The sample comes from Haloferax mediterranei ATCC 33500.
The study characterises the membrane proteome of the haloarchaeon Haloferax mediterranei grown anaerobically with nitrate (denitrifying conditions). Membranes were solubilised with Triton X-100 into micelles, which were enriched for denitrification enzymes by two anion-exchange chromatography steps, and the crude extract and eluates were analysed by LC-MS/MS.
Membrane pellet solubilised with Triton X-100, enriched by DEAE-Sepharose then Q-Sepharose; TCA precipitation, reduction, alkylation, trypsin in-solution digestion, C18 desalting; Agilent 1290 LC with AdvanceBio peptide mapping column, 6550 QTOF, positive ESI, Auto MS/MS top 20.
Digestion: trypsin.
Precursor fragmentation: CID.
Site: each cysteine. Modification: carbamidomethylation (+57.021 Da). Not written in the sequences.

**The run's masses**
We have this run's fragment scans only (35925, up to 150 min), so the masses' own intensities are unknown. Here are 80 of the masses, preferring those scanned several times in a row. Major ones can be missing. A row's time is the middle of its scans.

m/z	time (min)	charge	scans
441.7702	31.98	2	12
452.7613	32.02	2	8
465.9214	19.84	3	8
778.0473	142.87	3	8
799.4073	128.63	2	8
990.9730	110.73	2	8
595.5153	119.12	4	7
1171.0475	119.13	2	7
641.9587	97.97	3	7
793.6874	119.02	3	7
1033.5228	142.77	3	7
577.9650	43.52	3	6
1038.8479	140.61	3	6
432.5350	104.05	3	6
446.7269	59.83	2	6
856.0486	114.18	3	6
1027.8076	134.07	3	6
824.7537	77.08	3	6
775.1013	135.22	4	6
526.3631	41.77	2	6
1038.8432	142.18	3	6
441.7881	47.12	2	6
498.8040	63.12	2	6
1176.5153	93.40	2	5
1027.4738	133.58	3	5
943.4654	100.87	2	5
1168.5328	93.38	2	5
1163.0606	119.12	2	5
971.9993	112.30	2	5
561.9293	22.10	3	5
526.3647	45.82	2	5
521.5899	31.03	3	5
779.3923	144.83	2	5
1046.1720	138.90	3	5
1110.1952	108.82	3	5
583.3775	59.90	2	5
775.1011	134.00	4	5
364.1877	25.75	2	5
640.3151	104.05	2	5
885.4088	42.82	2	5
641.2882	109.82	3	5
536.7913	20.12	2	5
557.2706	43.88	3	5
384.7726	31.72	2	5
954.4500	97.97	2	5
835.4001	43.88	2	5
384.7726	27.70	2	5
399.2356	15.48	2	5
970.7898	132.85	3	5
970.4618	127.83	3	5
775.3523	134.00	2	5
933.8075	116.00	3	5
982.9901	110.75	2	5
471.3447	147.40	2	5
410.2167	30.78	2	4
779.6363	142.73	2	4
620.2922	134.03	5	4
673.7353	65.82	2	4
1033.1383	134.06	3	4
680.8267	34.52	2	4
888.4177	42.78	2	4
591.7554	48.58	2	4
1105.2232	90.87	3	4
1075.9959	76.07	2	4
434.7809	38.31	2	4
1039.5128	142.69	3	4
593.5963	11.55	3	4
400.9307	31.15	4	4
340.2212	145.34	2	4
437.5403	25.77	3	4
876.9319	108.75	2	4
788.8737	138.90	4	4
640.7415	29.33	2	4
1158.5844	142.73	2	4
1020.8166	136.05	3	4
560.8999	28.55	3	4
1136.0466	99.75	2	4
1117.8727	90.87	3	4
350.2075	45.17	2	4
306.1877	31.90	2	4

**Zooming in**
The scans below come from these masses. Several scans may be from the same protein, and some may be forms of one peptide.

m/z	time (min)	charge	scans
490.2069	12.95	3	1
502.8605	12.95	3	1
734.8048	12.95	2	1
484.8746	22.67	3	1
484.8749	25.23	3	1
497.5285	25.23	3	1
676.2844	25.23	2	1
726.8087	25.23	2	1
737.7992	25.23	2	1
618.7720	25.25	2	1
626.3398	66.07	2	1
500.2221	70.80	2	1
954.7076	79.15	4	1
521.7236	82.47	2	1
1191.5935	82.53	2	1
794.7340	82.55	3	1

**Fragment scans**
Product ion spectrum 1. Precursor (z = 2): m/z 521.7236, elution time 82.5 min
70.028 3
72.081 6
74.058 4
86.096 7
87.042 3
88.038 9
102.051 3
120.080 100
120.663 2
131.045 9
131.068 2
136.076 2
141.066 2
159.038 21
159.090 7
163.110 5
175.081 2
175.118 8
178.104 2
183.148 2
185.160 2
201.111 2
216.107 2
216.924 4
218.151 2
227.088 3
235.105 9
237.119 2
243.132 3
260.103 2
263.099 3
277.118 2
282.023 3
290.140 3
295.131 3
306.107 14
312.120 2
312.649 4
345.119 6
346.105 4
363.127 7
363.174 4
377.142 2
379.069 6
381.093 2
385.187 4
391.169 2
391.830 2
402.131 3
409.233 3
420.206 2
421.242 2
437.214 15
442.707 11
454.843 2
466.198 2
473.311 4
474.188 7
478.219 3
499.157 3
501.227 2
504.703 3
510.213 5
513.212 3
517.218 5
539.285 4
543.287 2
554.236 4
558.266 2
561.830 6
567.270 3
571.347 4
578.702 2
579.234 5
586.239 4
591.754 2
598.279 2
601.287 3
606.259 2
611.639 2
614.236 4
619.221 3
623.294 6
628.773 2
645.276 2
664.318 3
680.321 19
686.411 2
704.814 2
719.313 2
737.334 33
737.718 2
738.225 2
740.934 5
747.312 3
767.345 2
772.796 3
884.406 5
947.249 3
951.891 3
Likeliest peptide: [Carbamyl]-DFGGWFDR
Confidence in the match: strong
Alternatives: none in contention
Protein: Halocyanin (hcp5, I3R3N3)
Interpreted peaks: 175.118 is y1; 437.214 is y3; 623.294 is y4; 680.321 is y5; 737.334 is y6; 884.406 is y7; 442.707 is y7²⁺; 159.038 is b1; 306.107 is b2; 363.127 is b3; 606.259 is y4-NH3; 719.313 is y6-H2O; 345.119 is b3-H2O; 131.045 is a1; 513.212 is parent-NH3²⁺; 88.038 is imm(D); 120.080 is imm(F); 159.090 is imm(W)

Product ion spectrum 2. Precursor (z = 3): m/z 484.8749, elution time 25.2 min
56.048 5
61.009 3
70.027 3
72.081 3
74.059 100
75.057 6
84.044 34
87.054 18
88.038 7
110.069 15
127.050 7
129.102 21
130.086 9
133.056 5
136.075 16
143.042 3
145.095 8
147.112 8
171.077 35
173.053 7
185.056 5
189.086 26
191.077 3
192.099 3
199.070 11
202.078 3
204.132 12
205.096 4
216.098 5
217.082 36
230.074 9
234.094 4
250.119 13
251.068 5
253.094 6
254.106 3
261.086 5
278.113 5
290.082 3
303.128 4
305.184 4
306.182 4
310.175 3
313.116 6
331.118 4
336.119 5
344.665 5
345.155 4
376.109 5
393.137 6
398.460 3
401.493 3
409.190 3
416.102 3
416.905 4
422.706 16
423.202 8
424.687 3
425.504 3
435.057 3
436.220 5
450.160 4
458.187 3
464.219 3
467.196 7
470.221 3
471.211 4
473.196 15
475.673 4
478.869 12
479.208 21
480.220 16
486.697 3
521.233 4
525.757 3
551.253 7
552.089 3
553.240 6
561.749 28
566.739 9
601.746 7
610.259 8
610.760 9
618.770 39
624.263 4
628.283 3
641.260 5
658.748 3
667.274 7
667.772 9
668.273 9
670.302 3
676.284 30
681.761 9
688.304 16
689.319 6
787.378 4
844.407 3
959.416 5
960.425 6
Likeliest peptide: TDNYDGVHDMTGK
Confidence in the match: very strong
Alternatives: none in contention
Protein: Halocyanin (hcp5, I3R3N3)
Interpreted peaks: 147.112 is y1; 74.059 is y1²⁺; 204.132 is y2; 305.184 is y3; 436.220 is y4; 551.253 is y5; 688.304 is y6; 787.378 is y7; 844.407 is y8; 422.706 is y8²⁺; 959.416 is y9; 480.220 is y9²⁺; 561.749 is y10²⁺; 618.770 is y11²⁺; 676.284 is y12²⁺; 217.082 is b2; 331.118 is b3; 129.102 is y1-H2O; 130.086 is y1-NH3; 670.302 is y6-H2O; 471.211 is y9-H2O²⁺; 553.240 is y10-NH3²⁺; 610.259 is y11-NH3²⁺; 667.274 is y12-H2O²⁺; 667.772 is y12-NH3²⁺; 199.070 is b2-H2O; 313.116 is b3-H2O; 189.086 is a2; 303.128 is a3; 478.869 is parent-H2O³⁺; 479.208 is parent-NH3³⁺; 250.119 is int NY-CO; 253.094 is int HD; 278.113 is int NY; 336.119 is int YDG; 450.160 is int NYDG; 72.081 is imm(V); 87.054 is imm(N); 88.038 is imm(D); 110.069 is imm(H); 136.075 is imm(Y); 610.760 is y11-NH3²⁺ isotope; 668.273 is y12-NH3²⁺ isotope; 960.425 is y9 isotope

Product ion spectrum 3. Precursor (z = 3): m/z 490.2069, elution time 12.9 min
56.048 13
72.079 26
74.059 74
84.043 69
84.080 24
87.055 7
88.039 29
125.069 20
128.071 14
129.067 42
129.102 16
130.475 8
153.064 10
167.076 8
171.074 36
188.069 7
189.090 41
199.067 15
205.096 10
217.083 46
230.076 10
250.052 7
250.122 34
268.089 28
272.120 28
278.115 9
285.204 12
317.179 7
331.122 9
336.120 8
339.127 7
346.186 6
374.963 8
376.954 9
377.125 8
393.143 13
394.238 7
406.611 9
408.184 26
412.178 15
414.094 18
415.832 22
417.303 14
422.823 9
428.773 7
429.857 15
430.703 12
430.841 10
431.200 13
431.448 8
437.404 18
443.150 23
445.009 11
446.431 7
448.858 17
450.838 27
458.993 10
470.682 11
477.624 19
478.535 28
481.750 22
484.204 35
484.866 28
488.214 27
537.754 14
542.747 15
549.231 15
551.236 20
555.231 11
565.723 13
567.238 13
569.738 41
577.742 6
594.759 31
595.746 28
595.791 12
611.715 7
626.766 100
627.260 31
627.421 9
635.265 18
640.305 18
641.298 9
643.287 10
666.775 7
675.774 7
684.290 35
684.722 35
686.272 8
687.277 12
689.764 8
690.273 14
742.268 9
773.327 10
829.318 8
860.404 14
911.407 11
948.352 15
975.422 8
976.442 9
Against scan 2, the neutral mass is about 16.00 Da heavier. Recurring here: that scan's b2, b3 and y1²⁺. Moved by the same mass, divided by the ion's charge: that scan's y5 to 567.238, y8 to 860.404, y8²⁺ to 430.703, y9 to 975.422, y9²⁺ to 488.214.
Likeliest peptide: TDNYDGVHDM[Oxidation]TGK
Confidence in the match: very strong
Alternatives: none in contention
Protein: Halocyanin (hcp5, I3R3N3)
Interpreted peaks: 74.059 is y1²⁺; 567.238 is y5; 860.404 is y8; 430.703 is y8²⁺; 975.422 is y9; 488.214 is y9²⁺; 569.738 is y10²⁺; 626.766 is y11²⁺; 684.290 is y12²⁺; 217.083 is b2; 331.122 is b3; 129.102 is y1-H2O; 549.231 is y5-H2O; 640.305 is y6-CH4SO; 687.277 is y6-NH3; 675.774 is y12-NH3²⁺; 189.090 is a2; 484.204 is parent-H2O³⁺; 336.120 is int YDG; 393.143 is int DNY; 72.079 is imm(V); 84.080 is imm(K-NH3); 87.055 is imm(N); 88.039 is imm(D); 431.200 is y8²⁺ isotope

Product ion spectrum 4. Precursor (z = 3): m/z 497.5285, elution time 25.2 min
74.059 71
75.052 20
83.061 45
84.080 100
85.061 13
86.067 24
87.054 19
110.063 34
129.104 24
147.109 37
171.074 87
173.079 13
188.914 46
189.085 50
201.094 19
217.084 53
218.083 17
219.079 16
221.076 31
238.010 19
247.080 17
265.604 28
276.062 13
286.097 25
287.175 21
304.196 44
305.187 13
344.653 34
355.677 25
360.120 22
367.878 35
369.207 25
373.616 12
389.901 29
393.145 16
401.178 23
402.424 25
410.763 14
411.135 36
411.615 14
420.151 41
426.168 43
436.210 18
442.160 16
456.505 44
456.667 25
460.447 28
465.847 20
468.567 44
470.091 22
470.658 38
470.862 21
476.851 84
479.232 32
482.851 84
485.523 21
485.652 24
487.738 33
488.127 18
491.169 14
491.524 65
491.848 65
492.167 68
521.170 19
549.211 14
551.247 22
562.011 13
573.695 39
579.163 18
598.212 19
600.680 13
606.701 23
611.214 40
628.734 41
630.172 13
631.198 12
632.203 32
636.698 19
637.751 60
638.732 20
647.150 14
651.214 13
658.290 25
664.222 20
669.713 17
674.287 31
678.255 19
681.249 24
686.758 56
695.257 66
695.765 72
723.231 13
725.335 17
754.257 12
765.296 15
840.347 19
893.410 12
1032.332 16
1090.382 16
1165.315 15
Likeliest peptide: no reliable match

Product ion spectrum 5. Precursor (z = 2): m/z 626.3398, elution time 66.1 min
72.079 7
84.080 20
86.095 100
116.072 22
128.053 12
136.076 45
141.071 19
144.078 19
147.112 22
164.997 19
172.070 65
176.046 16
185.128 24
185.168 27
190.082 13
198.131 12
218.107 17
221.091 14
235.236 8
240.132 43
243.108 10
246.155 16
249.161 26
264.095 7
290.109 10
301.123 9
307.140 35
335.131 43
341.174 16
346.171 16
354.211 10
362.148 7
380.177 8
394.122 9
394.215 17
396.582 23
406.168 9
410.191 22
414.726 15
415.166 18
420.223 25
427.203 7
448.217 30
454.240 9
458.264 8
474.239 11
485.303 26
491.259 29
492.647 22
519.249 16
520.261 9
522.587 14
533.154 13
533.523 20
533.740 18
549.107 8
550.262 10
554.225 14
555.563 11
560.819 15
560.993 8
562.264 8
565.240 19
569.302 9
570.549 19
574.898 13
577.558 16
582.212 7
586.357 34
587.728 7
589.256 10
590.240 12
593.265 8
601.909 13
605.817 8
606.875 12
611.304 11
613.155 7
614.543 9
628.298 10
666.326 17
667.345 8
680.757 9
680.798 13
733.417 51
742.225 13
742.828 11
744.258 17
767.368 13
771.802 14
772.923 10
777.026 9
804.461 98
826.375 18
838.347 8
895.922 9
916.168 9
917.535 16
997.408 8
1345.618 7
Likeliest peptide: GGGYLAFTPAAVK
Confidence in the match: very strong
Alternatives: none in contention
Protein: Halocyanin (hcp5, I3R3N3)
Interpreted peaks: 147.112 is y1; 485.303 is y5; 586.357 is y6; 733.417 is y7; 804.461 is y8; 917.535 is y9; 172.070 is b3; 335.131 is b4; 448.217 is b5; 519.249 is b6; 666.326 is b7; 767.368 is b8; 394.215 is y8-NH3²⁺; 144.078 is a3; 307.140 is a4; 420.223 is a5; 491.259 is a6; 240.132 is int PAA; 346.171 is int FTP; 72.079 is imm(V); 84.080 is imm(K-NH3); 86.095 is imm(L/I); 136.076 is imm(Y)

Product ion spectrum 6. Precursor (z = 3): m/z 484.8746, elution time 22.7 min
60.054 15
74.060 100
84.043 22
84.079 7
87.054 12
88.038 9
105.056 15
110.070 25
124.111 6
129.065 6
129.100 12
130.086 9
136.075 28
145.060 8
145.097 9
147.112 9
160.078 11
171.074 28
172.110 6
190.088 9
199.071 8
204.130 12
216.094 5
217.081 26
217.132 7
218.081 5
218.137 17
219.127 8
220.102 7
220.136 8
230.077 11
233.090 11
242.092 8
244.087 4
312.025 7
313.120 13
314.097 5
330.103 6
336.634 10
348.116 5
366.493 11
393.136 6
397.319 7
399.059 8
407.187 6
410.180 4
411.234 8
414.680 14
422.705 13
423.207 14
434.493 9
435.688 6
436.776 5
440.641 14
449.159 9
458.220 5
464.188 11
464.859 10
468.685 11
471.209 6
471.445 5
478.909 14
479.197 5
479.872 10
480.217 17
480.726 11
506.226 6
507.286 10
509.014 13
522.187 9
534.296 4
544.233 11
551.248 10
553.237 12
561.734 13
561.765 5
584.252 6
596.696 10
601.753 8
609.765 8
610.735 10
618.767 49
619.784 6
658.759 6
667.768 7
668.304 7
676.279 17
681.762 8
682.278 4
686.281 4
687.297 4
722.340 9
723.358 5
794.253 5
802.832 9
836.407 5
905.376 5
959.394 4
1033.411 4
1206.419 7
Same precursor as scan 2, but 3 min earlier. Shared peaks include that scan's b2, y1, y1²⁺, y5, y8²⁺, y9²⁺, y11²⁺ and y12²⁺.
Likeliest peptide: TDNYDGVHDMTGK
Confidence in the match: very strong
Alternatives: none in contention
Protein: Halocyanin (hcp5, I3R3N3)
Interpreted peaks: 147.112 is y1; 74.060 is y1²⁺; 551.248 is y5; 422.705 is y8²⁺; 480.217 is y9²⁺; 618.767 is y11²⁺; 676.279 is y12²⁺; 217.081 is b2; 129.100 is y1-H2O; 130.086 is y1-NH3; 471.209 is y9-H2O²⁺; 553.237 is y10-NH3²⁺; 609.765 is y11-H2O²⁺; 667.768 is y12-NH3²⁺; 199.071 is b2-H2O; 314.097 is b3-NH3; 479.197 is parent-NH3³⁺; 393.136 is int DNY; 87.054 is imm(N); 88.038 is imm(D); 110.070 is imm(H); 136.075 is imm(Y); 423.207 is y8²⁺ isotope

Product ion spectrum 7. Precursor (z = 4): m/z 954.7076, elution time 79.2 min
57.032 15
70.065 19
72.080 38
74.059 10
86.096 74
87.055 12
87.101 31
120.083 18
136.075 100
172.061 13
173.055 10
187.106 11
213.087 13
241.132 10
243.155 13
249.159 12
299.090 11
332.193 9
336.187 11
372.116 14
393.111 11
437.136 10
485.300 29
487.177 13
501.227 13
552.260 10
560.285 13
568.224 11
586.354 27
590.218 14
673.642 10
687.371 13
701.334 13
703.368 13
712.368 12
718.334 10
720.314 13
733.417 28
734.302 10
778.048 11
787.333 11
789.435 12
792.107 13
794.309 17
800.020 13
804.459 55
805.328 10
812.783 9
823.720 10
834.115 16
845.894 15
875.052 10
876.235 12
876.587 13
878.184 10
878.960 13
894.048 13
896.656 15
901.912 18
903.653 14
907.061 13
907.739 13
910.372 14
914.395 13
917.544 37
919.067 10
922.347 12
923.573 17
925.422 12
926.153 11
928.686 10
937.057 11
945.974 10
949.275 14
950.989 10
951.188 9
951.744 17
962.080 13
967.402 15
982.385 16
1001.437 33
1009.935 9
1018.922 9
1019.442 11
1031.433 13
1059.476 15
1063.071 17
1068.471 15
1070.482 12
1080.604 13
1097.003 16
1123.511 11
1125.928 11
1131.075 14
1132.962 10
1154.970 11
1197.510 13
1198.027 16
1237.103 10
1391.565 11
Likeliest peptide: TDNYDGVHDMTGKDTVSVTVGAEGNGGGYLAFTPAAVK via the M+1 peak
Confidence in the match: weak
Alternatives: TDNYDGVHDMTGKDTVSVTVGAEGN[Deamidated]GGGYLAFTPAAVK, very weak
The 1 Da shift has two readings: isotope or deamidation.
Protein: Halocyanin (hcp5, I3R3N3), if the peptide is right
Interpreted peaks under the best match: 74.059 is y1²⁺; 485.300 is y5; 243.155 is y5²⁺; 586.354 is y6; 733.417 is y7; 804.459 is y8; 917.544 is y9; 1080.604 is y10; 1018.922 is b19²⁺; 1068.471 is b20²⁺; 1097.003 is b21²⁺; 703.368 is y15-NH3²⁺; 910.372 is b17-NH3²⁺; 1009.935 is b19-H2O²⁺; 1059.476 is b20-H2O²⁺; 1123.511 is b22-H2O²⁺; 332.193 is int LAF; 70.065 is imm(P); 72.080 is imm(V); 86.096 is imm(L/I); 87.055 is imm(N); 120.083 is imm(F); 136.075 is imm(Y)

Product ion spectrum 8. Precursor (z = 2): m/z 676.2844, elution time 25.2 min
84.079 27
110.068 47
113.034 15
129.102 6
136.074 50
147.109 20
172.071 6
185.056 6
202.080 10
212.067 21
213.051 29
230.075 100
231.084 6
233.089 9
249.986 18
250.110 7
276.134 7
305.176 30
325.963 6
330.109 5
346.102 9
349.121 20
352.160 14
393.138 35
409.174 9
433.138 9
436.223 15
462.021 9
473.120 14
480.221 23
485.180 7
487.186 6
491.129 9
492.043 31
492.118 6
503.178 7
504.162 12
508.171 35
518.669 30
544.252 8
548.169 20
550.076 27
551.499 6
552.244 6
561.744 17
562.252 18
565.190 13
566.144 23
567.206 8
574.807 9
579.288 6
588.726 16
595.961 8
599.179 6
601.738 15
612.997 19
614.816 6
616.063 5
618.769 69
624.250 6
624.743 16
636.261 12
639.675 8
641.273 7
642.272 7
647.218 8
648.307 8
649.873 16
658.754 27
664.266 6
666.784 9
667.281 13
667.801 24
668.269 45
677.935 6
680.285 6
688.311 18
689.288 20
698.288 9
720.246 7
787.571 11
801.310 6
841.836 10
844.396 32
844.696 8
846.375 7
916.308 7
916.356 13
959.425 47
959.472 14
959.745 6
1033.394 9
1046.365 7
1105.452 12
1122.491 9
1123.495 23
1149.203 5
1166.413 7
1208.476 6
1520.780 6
Against scan 2, this peptide measures about 101.05 Da lighter. The peaks in common include that scan's y3, y4, y6, y8, y9, y9²⁺, y10²⁺ and y11²⁺. Moved by the same mass: that scan's b3 to 230.075 (b2 here).
Likeliest peptide: DNYDGVHDMTGK
Confidence in the match: very strong
Alternatives: none in contention
Protein: Halocyanin (hcp5, I3R3N3)
Interpreted peaks: 305.176 is y3; 436.223 is y4; 688.311 is y6; 844.396 is y8; 959.425 is y9; 480.221 is y9²⁺; 1122.491 is y10; 561.744 is y10²⁺; 618.769 is y11²⁺; 230.075 is b2; 393.138 is b3; 508.171 is b4; 565.190 is b5; 664.266 is b6; 801.310 is b7; 916.356 is b8; 129.102 is y1-H2O; 1105.452 is y10-NH3; 212.067 is b2-H2O; 213.051 is b2-NH3; 548.169 is b5-NH3; 647.218 is b6-NH3; 202.080 is a2; 636.261 is a6; 667.281 is parent-H2O²⁺; 352.160 is int VHD; 485.180 is int HDMT; 110.068 is imm(H); 136.074 is imm(Y)

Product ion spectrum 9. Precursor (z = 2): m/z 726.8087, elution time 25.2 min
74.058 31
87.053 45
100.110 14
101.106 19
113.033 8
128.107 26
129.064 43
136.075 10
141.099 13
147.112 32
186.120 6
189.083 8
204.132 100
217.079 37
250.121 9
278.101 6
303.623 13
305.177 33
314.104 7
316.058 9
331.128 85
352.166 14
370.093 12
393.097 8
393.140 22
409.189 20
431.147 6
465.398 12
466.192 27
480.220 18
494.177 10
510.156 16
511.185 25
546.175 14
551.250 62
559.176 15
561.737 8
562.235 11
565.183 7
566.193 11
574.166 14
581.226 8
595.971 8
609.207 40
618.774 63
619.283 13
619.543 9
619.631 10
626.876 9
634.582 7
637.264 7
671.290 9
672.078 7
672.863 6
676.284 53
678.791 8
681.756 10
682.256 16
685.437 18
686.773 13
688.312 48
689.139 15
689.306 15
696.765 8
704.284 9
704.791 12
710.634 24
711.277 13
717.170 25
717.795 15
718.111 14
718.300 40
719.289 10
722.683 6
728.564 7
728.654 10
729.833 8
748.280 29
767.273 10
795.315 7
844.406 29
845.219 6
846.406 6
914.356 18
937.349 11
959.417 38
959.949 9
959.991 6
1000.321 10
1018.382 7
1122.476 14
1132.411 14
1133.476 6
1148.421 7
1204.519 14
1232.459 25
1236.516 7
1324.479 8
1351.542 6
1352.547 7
The same neutral mass as scan 2, in a different charge state and at about the same time. The peaks in common include that scan's y5, y6, y8, y9, y9²⁺, y10²⁺, y11²⁺ and y12²⁺.
Likeliest peptide: TDNYDGVHDMTGK
Confidence in the match: very strong
Alternatives: none in contention
Protein: Halocyanin (hcp5, I3R3N3)
Interpreted peaks: 147.112 is y1; 204.132 is y2; 305.177 is y3; 551.250 is y5; 688.312 is y6; 844.406 is y8; 959.417 is y9; 480.220 is y9²⁺; 1122.476 is y10; 561.737 is y10²⁺; 1236.516 is y11; 618.774 is y11²⁺; 1351.542 is y12; 676.284 is y12²⁺; 217.079 is b2; 331.128 is b3; 494.177 is b4; 609.207 is b5; 1148.421 is b10; 671.290 is y6-NH3; 314.104 is b3-NH3; 748.280 is b7-NH3; 566.193 is b10-NH3²⁺; 1232.459 is b11-NH3; 74.058 is a1; 189.083 is a2; 466.192 is a4; 717.795 is parent-H2O²⁺; 718.300 is parent-NH3²⁺; 393.140 is int DNY; 87.053 is imm(N); 101.106 is imm(K); 136.075 is imm(Y); 1352.547 is y12 isotope

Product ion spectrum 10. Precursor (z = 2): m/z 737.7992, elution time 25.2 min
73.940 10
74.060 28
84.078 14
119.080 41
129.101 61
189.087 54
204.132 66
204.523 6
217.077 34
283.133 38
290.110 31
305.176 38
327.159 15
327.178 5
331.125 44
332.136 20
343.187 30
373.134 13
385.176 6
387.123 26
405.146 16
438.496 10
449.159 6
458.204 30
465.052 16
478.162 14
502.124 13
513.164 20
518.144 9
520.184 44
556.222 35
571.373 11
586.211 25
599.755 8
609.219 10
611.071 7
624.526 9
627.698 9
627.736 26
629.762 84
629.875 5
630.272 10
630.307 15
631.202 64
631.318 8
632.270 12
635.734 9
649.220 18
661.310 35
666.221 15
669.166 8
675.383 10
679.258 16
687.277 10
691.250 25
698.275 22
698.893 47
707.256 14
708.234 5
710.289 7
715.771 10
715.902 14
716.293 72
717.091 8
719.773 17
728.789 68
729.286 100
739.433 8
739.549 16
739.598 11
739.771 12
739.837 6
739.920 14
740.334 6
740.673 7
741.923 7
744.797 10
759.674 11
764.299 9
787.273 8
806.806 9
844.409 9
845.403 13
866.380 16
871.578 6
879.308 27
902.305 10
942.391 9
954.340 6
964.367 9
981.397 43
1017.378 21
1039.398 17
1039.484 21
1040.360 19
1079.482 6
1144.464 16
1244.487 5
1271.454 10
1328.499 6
Against scan 2, the neutral mass is about 21.98 Da heavier. The peaks in common include scan 2's b3, y2 and y3. Shifted by that mass, divided by the ion's charge: scan 2's y6 to 710.289, y8 to 866.380, y9 to 981.397, y11²⁺ to 629.762, y12²⁺ to 687.277.
Likeliest peptide: TDNYDGVHDMTGK + a sodium ion in place of a proton (+21.982 Da) (site open)
Confidence in the match: strong
Alternatives: none in contention
Protein: Halocyanin (hcp5, I3R3N3)
Interpreted peaks: 204.132 is y2; 305.176 is y3; 710.289 is y6; 866.380 is y8; 981.397 is y9; 1144.464 is y10; 629.762 is y11²⁺; 687.277 is y12²⁺; 331.125 is b3; 609.219 is b5; 520.184 is b9²⁺; 1271.454 is b11; 1328.499 is b12; 129.101 is y1-H2O; 964.367 is y9-NH3; 649.220 is b6-NH3; 74.060 is a1; 189.087 is a2; 728.789 is parent-H2O²⁺; 729.286 is parent-NH3²⁺

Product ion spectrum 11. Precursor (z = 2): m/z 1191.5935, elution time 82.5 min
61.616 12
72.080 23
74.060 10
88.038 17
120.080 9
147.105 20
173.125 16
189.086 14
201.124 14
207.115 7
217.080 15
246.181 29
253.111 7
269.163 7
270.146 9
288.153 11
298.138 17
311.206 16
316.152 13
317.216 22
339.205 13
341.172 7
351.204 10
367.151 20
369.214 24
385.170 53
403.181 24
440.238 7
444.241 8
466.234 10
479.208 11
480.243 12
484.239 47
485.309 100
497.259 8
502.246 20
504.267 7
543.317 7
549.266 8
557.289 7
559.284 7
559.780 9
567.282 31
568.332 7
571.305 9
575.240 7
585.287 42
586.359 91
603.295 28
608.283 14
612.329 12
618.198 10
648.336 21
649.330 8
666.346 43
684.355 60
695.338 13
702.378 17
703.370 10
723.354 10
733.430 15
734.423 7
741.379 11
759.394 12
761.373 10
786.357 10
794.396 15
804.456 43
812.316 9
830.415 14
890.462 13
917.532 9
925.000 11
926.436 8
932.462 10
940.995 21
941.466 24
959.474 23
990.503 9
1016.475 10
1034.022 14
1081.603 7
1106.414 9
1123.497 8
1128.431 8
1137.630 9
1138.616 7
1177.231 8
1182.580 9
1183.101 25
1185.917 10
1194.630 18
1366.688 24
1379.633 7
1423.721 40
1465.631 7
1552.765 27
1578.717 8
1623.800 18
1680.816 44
Compared with scan 5, this peptide measures about 1130.51 Da heavier. Recurring here: that scan's y5, y6, y7, y8 and y9. Shifted by that mass: scan 5's b4 to 1465.631 (b16 here), b5 to 1578.717 (b17 here).
Likeliest peptide: DTVSVTVGAEGN[Deamidated]GGGYLAFTPAAVK
Confidence in the match: strong
Alternatives: none in contention
Protein: Halocyanin (hcp5, I3R3N3)
Interpreted peaks: 246.181 is y2; 317.216 is y3; 485.309 is y5; 586.359 is y6; 733.430 is y7; 804.456 is y8; 917.532 is y9; 1137.630 is y11; 1194.630 is y12; 1366.688 is y14; 1423.721 is y15; 1552.765 is y16; 1623.800 is y17; 1680.816 is y18; 890.462 is y19²⁺; 990.503 is y21²⁺; 1034.022 is y22²⁺; 217.080 is b2; 316.152 is b3; 403.181 is b4; 502.246 is b5; 603.295 is b6; 702.378 is b7; 759.394 is b8; 830.415 is b9; 959.474 is b10; 1016.475 is b11; 1465.631 is b16; 1578.717 is b17; 703.370 is y15-H2O²⁺; 932.462 is y20-NH3²⁺; 298.138 is b3-H2O; 385.170 is b4-H2O; 484.239 is b5-H2O; 585.287 is b6-H2O; 684.355 is b7-H2O; 741.379 is b8-H2O; 941.466 is b10-H2O; 88.038 is a1; 189.086 is a2; 288.153 is a3; 1182.580 is parent-H2O²⁺; 1183.101 is parent-NH3²⁺; 201.124 is int TV; 270.146 is int TPA; 72.080 is imm(V); 74.060 is imm(T); 120.080 is imm(F)

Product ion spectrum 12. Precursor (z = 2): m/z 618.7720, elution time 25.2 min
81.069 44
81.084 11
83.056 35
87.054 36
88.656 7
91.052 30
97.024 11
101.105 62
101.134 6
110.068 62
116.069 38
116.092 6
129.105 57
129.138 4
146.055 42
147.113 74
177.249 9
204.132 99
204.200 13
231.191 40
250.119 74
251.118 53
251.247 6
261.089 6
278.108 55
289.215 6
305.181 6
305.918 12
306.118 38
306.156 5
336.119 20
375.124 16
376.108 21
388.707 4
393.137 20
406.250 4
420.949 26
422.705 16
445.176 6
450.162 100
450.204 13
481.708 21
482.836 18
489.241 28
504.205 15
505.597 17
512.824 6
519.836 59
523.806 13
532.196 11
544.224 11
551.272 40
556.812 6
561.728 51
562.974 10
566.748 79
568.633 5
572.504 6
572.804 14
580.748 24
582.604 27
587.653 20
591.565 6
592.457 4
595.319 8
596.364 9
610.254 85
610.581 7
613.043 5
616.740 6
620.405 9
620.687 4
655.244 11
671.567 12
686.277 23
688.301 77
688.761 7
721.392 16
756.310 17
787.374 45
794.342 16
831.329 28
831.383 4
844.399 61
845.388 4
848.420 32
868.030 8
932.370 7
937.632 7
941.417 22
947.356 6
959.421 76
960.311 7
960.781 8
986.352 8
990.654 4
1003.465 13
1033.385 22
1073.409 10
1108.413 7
Relative to scan 8, this peptide measures about 115.02 Da lighter. Recurring here: that scan's y3, y6, y8 and y9. Shifted by that mass, divided by the ion's charge: that scan's b3 to 278.108 (b2 here), b4 to 393.137 (b3 here), b5 to 450.162 (b4 here), b7 to 686.277 (b6 here), y9²⁺ to 422.705 (y8²⁺ here).
Likeliest peptide: NYDGVHDMTGK
Confidence in the match: very strong
Alternatives: none in contention
Protein: Halocyanin (hcp5, I3R3N3)
Interpreted peaks: 147.113 is y1; 204.132 is y2; 305.181 is y3; 688.301 is y6; 787.374 is y7; 844.399 is y8; 422.705 is y8²⁺; 959.421 is y9; 278.108 is b2; 393.137 is b3; 450.162 is b4; 686.277 is b6; 932.370 is b8; 1033.385 is b9; 941.417 is y9-H2O; 261.089 is b2-NH3; 375.124 is b3-H2O; 376.108 is b3-NH3; 532.196 is b5-NH3; 1073.409 is b10-NH3; 87.054 is a1; 250.119 is a2; 610.254 is parent-NH3²⁺; 336.119 is int YDG

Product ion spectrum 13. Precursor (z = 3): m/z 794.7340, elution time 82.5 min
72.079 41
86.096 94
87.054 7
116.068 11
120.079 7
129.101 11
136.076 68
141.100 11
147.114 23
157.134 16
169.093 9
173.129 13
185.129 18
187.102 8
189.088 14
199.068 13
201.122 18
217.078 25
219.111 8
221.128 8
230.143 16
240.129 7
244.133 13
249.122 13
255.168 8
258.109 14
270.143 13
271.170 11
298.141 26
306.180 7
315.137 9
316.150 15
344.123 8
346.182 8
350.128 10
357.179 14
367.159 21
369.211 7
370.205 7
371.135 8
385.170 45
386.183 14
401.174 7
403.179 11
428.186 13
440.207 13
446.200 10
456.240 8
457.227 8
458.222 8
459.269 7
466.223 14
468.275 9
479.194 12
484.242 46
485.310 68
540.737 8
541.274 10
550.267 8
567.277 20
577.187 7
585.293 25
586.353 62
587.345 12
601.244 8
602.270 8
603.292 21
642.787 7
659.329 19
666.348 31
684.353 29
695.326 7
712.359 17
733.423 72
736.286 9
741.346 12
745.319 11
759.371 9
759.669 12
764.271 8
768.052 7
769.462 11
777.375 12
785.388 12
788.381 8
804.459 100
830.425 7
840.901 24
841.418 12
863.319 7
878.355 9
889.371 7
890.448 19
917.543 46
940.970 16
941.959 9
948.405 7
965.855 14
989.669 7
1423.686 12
Same neutral mass as scan 11, at another charge and at about the same time. The peaks in common include scan 11's b6, b9, y5, y6, y7, y8, y9 and y19²⁺.
Likeliest peptide: DTVSVTVGAEGN[Deamidated]GGGYLAFTPAAVK
Confidence in the match: strong
Alternatives: none in contention
Protein: Halocyanin (hcp5, I3R3N3)
Interpreted peaks: 147.114 is y1; 485.310 is y5; 586.353 is y6; 733.423 is y7; 804.459 is y8; 917.543 is y9; 459.269 is y9²⁺; 712.359 is y15²⁺; 840.901 is y18²⁺; 890.448 is y19²⁺; 940.970 is y20²⁺; 217.078 is b2; 316.150 is b3; 403.179 is b4; 603.292 is b6; 830.425 is b9; 129.101 is y1-H2O; 468.275 is y5-NH3; 199.068 is b2-H2O; 298.141 is b3-H2O; 385.170 is b4-H2O; 484.242 is b5-H2O; 585.293 is b6-H2O; 684.353 is b7-H2O; 189.088 is a2; 157.134 is int LA-CO; 173.129 is int TV-CO; 185.129 is int LA; 201.122 is int TV; 219.111 is int AF; 221.128 is int FT-CO; 249.122 is int FT; 258.109 is int GAE; 270.143 is int TPA; 357.179 is int VGAE; 72.079 is imm(V); 86.096 is imm(L/I); 120.079 is imm(F); 136.076 is imm(Y)

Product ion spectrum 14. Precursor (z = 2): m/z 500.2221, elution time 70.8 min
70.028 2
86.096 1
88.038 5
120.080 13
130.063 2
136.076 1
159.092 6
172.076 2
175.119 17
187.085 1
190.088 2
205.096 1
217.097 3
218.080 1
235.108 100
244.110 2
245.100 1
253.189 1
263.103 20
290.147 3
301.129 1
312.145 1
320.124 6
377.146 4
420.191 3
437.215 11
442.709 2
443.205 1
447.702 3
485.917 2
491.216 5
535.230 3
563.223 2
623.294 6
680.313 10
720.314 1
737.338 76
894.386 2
Against scan 1, the neutral mass is about 43.00 Da lighter. The peaks in common include scan 1's y1, y3, y4, y5, y6 and y7²⁺. Shifted by that mass: scan 1's b2 to 263.103, b3 to 320.124.
Likeliest peptide: DFGGWFDR
Confidence in the match: very strong
Alternatives: none in contention
Protein: Halocyanin (hcp5, I3R3N3)
Interpreted peaks: 175.119 is y1; 290.147 is y2; 437.215 is y3; 623.294 is y4; 680.313 is y5; 737.338 is y6; 442.709 is y7²⁺; 263.103 is b2; 320.124 is b3; 377.146 is b4; 563.223 is b5; 420.191 is y3-NH3; 720.314 is y6-NH3; 88.038 is a1; 235.108 is a2; 535.230 is a5; 491.216 is parent-H2O²⁺; 205.096 is int FG; 244.110 is int GW; 301.129 is int GGW; 120.080 is imm(F); 159.092 is imm(W)

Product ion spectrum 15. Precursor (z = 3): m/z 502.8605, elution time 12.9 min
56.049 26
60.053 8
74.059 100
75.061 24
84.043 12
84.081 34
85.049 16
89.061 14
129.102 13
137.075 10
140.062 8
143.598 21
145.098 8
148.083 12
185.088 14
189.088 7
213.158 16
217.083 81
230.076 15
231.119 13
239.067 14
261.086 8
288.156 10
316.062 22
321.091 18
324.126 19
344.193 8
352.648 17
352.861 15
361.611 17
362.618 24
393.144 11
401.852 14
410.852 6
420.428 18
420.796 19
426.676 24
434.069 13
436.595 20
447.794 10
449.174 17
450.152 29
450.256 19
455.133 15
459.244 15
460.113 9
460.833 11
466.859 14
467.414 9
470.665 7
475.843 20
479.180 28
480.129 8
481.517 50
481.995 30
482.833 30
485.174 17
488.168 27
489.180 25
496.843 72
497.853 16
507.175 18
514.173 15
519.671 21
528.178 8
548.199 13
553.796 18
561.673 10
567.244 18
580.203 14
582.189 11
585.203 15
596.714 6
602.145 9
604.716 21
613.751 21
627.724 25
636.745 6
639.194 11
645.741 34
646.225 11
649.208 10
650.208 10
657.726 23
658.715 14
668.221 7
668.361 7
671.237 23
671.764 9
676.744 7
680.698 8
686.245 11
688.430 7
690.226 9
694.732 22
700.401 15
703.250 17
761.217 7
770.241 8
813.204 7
Compared with scan 3, this peptide measures about 37.96 Da heavier. Recurring here: that scan's b2, y1²⁺ and y5. Shifted by that mass, divided by the ion's charge: that scan's y11²⁺ to 645.741.
Likeliest peptide: TDNYDGVHDM[Oxidation]TGK with a potassium ion in place of a proton (+37.956 Da) (unlocalised)
Confidence in the match: strong
Alternatives: none in contention
Protein: Halocyanin (hcp5, I3R3N3)
Interpreted peaks: 74.059 is y1²⁺; 567.244 is y5; 352.648 is y6²⁺; 645.741 is y11²⁺; 703.250 is y12²⁺; 217.083 is b2; 470.665 is b8²⁺; 528.178 is b9²⁺; 129.102 is y1-H2O; 288.156 is y3-NH3; 580.203 is y10-NH3²⁺; 636.745 is y11-H2O²⁺; 694.732 is y12-NH3²⁺; 519.671 is b9-NH3²⁺; 189.088 is a2; 84.081 is imm(K-NH3)

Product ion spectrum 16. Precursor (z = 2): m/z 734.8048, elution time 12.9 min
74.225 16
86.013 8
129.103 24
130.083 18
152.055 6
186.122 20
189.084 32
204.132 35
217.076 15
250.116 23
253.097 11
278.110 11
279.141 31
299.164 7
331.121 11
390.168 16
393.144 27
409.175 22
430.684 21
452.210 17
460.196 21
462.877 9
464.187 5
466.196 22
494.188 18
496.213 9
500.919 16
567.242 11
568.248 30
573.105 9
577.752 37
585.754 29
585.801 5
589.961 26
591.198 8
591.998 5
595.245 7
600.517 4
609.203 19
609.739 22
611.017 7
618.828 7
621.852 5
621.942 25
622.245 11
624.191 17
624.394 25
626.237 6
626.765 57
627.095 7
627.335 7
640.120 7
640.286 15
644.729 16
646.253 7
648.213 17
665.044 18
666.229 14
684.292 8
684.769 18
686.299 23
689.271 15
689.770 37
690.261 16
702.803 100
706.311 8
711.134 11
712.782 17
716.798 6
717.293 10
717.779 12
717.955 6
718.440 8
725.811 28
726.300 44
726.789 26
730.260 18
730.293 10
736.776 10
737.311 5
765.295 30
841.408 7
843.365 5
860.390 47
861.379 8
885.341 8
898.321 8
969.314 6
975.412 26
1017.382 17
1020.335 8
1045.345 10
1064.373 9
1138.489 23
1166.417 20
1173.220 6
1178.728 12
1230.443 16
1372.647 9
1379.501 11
The same neutral mass as scan 3, at another charge and at about the same time. The peaks in common include that scan's b3, y5, y8, y9, y11²⁺ and y12²⁺.
Likeliest peptide: TDNYDGVHDM[Oxidation]TGK
Confidence in the match: very strong
Alternatives: none in contention
Protein: Halocyanin (hcp5, I3R3N3)
Interpreted peaks: 204.132 is y2; 452.210 is y4; 567.242 is y5; 860.390 is y8; 975.412 is y9; 1138.489 is y10; 626.765 is y11²⁺; 684.292 is y12²⁺; 331.121 is b3; 494.188 is b4; 609.203 is b5; 666.229 is b6; 765.295 is b7; 1017.382 is b9; 130.083 is y1-NH3; 186.122 is y2-H2O; 686.299 is y6-H2O; 843.365 is y8-NH3; 591.198 is b5-H2O; 648.213 is b6-H2O; 885.341 is b8-NH3; 189.084 is a2; 702.803 is parent-CH4SO²⁺; 725.811 is parent-H2O²⁺; 726.300 is parent-NH3²⁺

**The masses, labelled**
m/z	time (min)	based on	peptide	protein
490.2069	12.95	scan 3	TDNYDGVHDM[Oxidation]TGK	hcp5
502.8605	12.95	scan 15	TDNYDGVHDM[Oxidation]TGK, carrying a potassium ion in place of a proton (+37.956 Da) at an undetermined site	hcp5
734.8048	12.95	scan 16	TDNYDGVHDM[Oxidation]TGK	hcp5
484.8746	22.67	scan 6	TDNYDGVHDMTGK	hcp5
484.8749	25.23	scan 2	TDNYDGVHDMTGK	hcp5
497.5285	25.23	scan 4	unassigned	-
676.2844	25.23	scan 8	DNYDGVHDMTGK	hcp5
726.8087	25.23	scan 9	TDNYDGVHDMTGK	hcp5
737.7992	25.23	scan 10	TDNYDGVHDMTGK and a sodium ion in place of a proton (+21.982 Da), position not fixed by the fragments	hcp5
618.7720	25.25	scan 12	NYDGVHDMTGK	hcp5
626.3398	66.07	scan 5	GGGYLAFTPAAVK	hcp5
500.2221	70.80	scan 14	DFGGWFDR	hcp5
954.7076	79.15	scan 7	TDNYDGVHDMTGKDTVSVTVGAEGNGGGYLAFTPAAVK via the M+1 peak (only a guess)	hcp5, if the peptide is right
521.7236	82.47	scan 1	[Carbamyl]-DFGGWFDR	hcp5
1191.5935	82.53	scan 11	DTVSVTVGAEGN[Deamidated]GGGYLAFTPAAVK	hcp5
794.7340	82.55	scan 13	DTVSVTVGAEGN[Deamidated]GGGYLAFTPAAVK	hcp5

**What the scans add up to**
- Scans 1, 2, 3, 5, 6, 8, 9, 10, 11, 12, 13, 14, 15 and 16: 6 peptides of Halocyanin (hcp5, I3R3N3). These scans cover residues 52-97 of its 166 residues. Scan 7 may belong here too.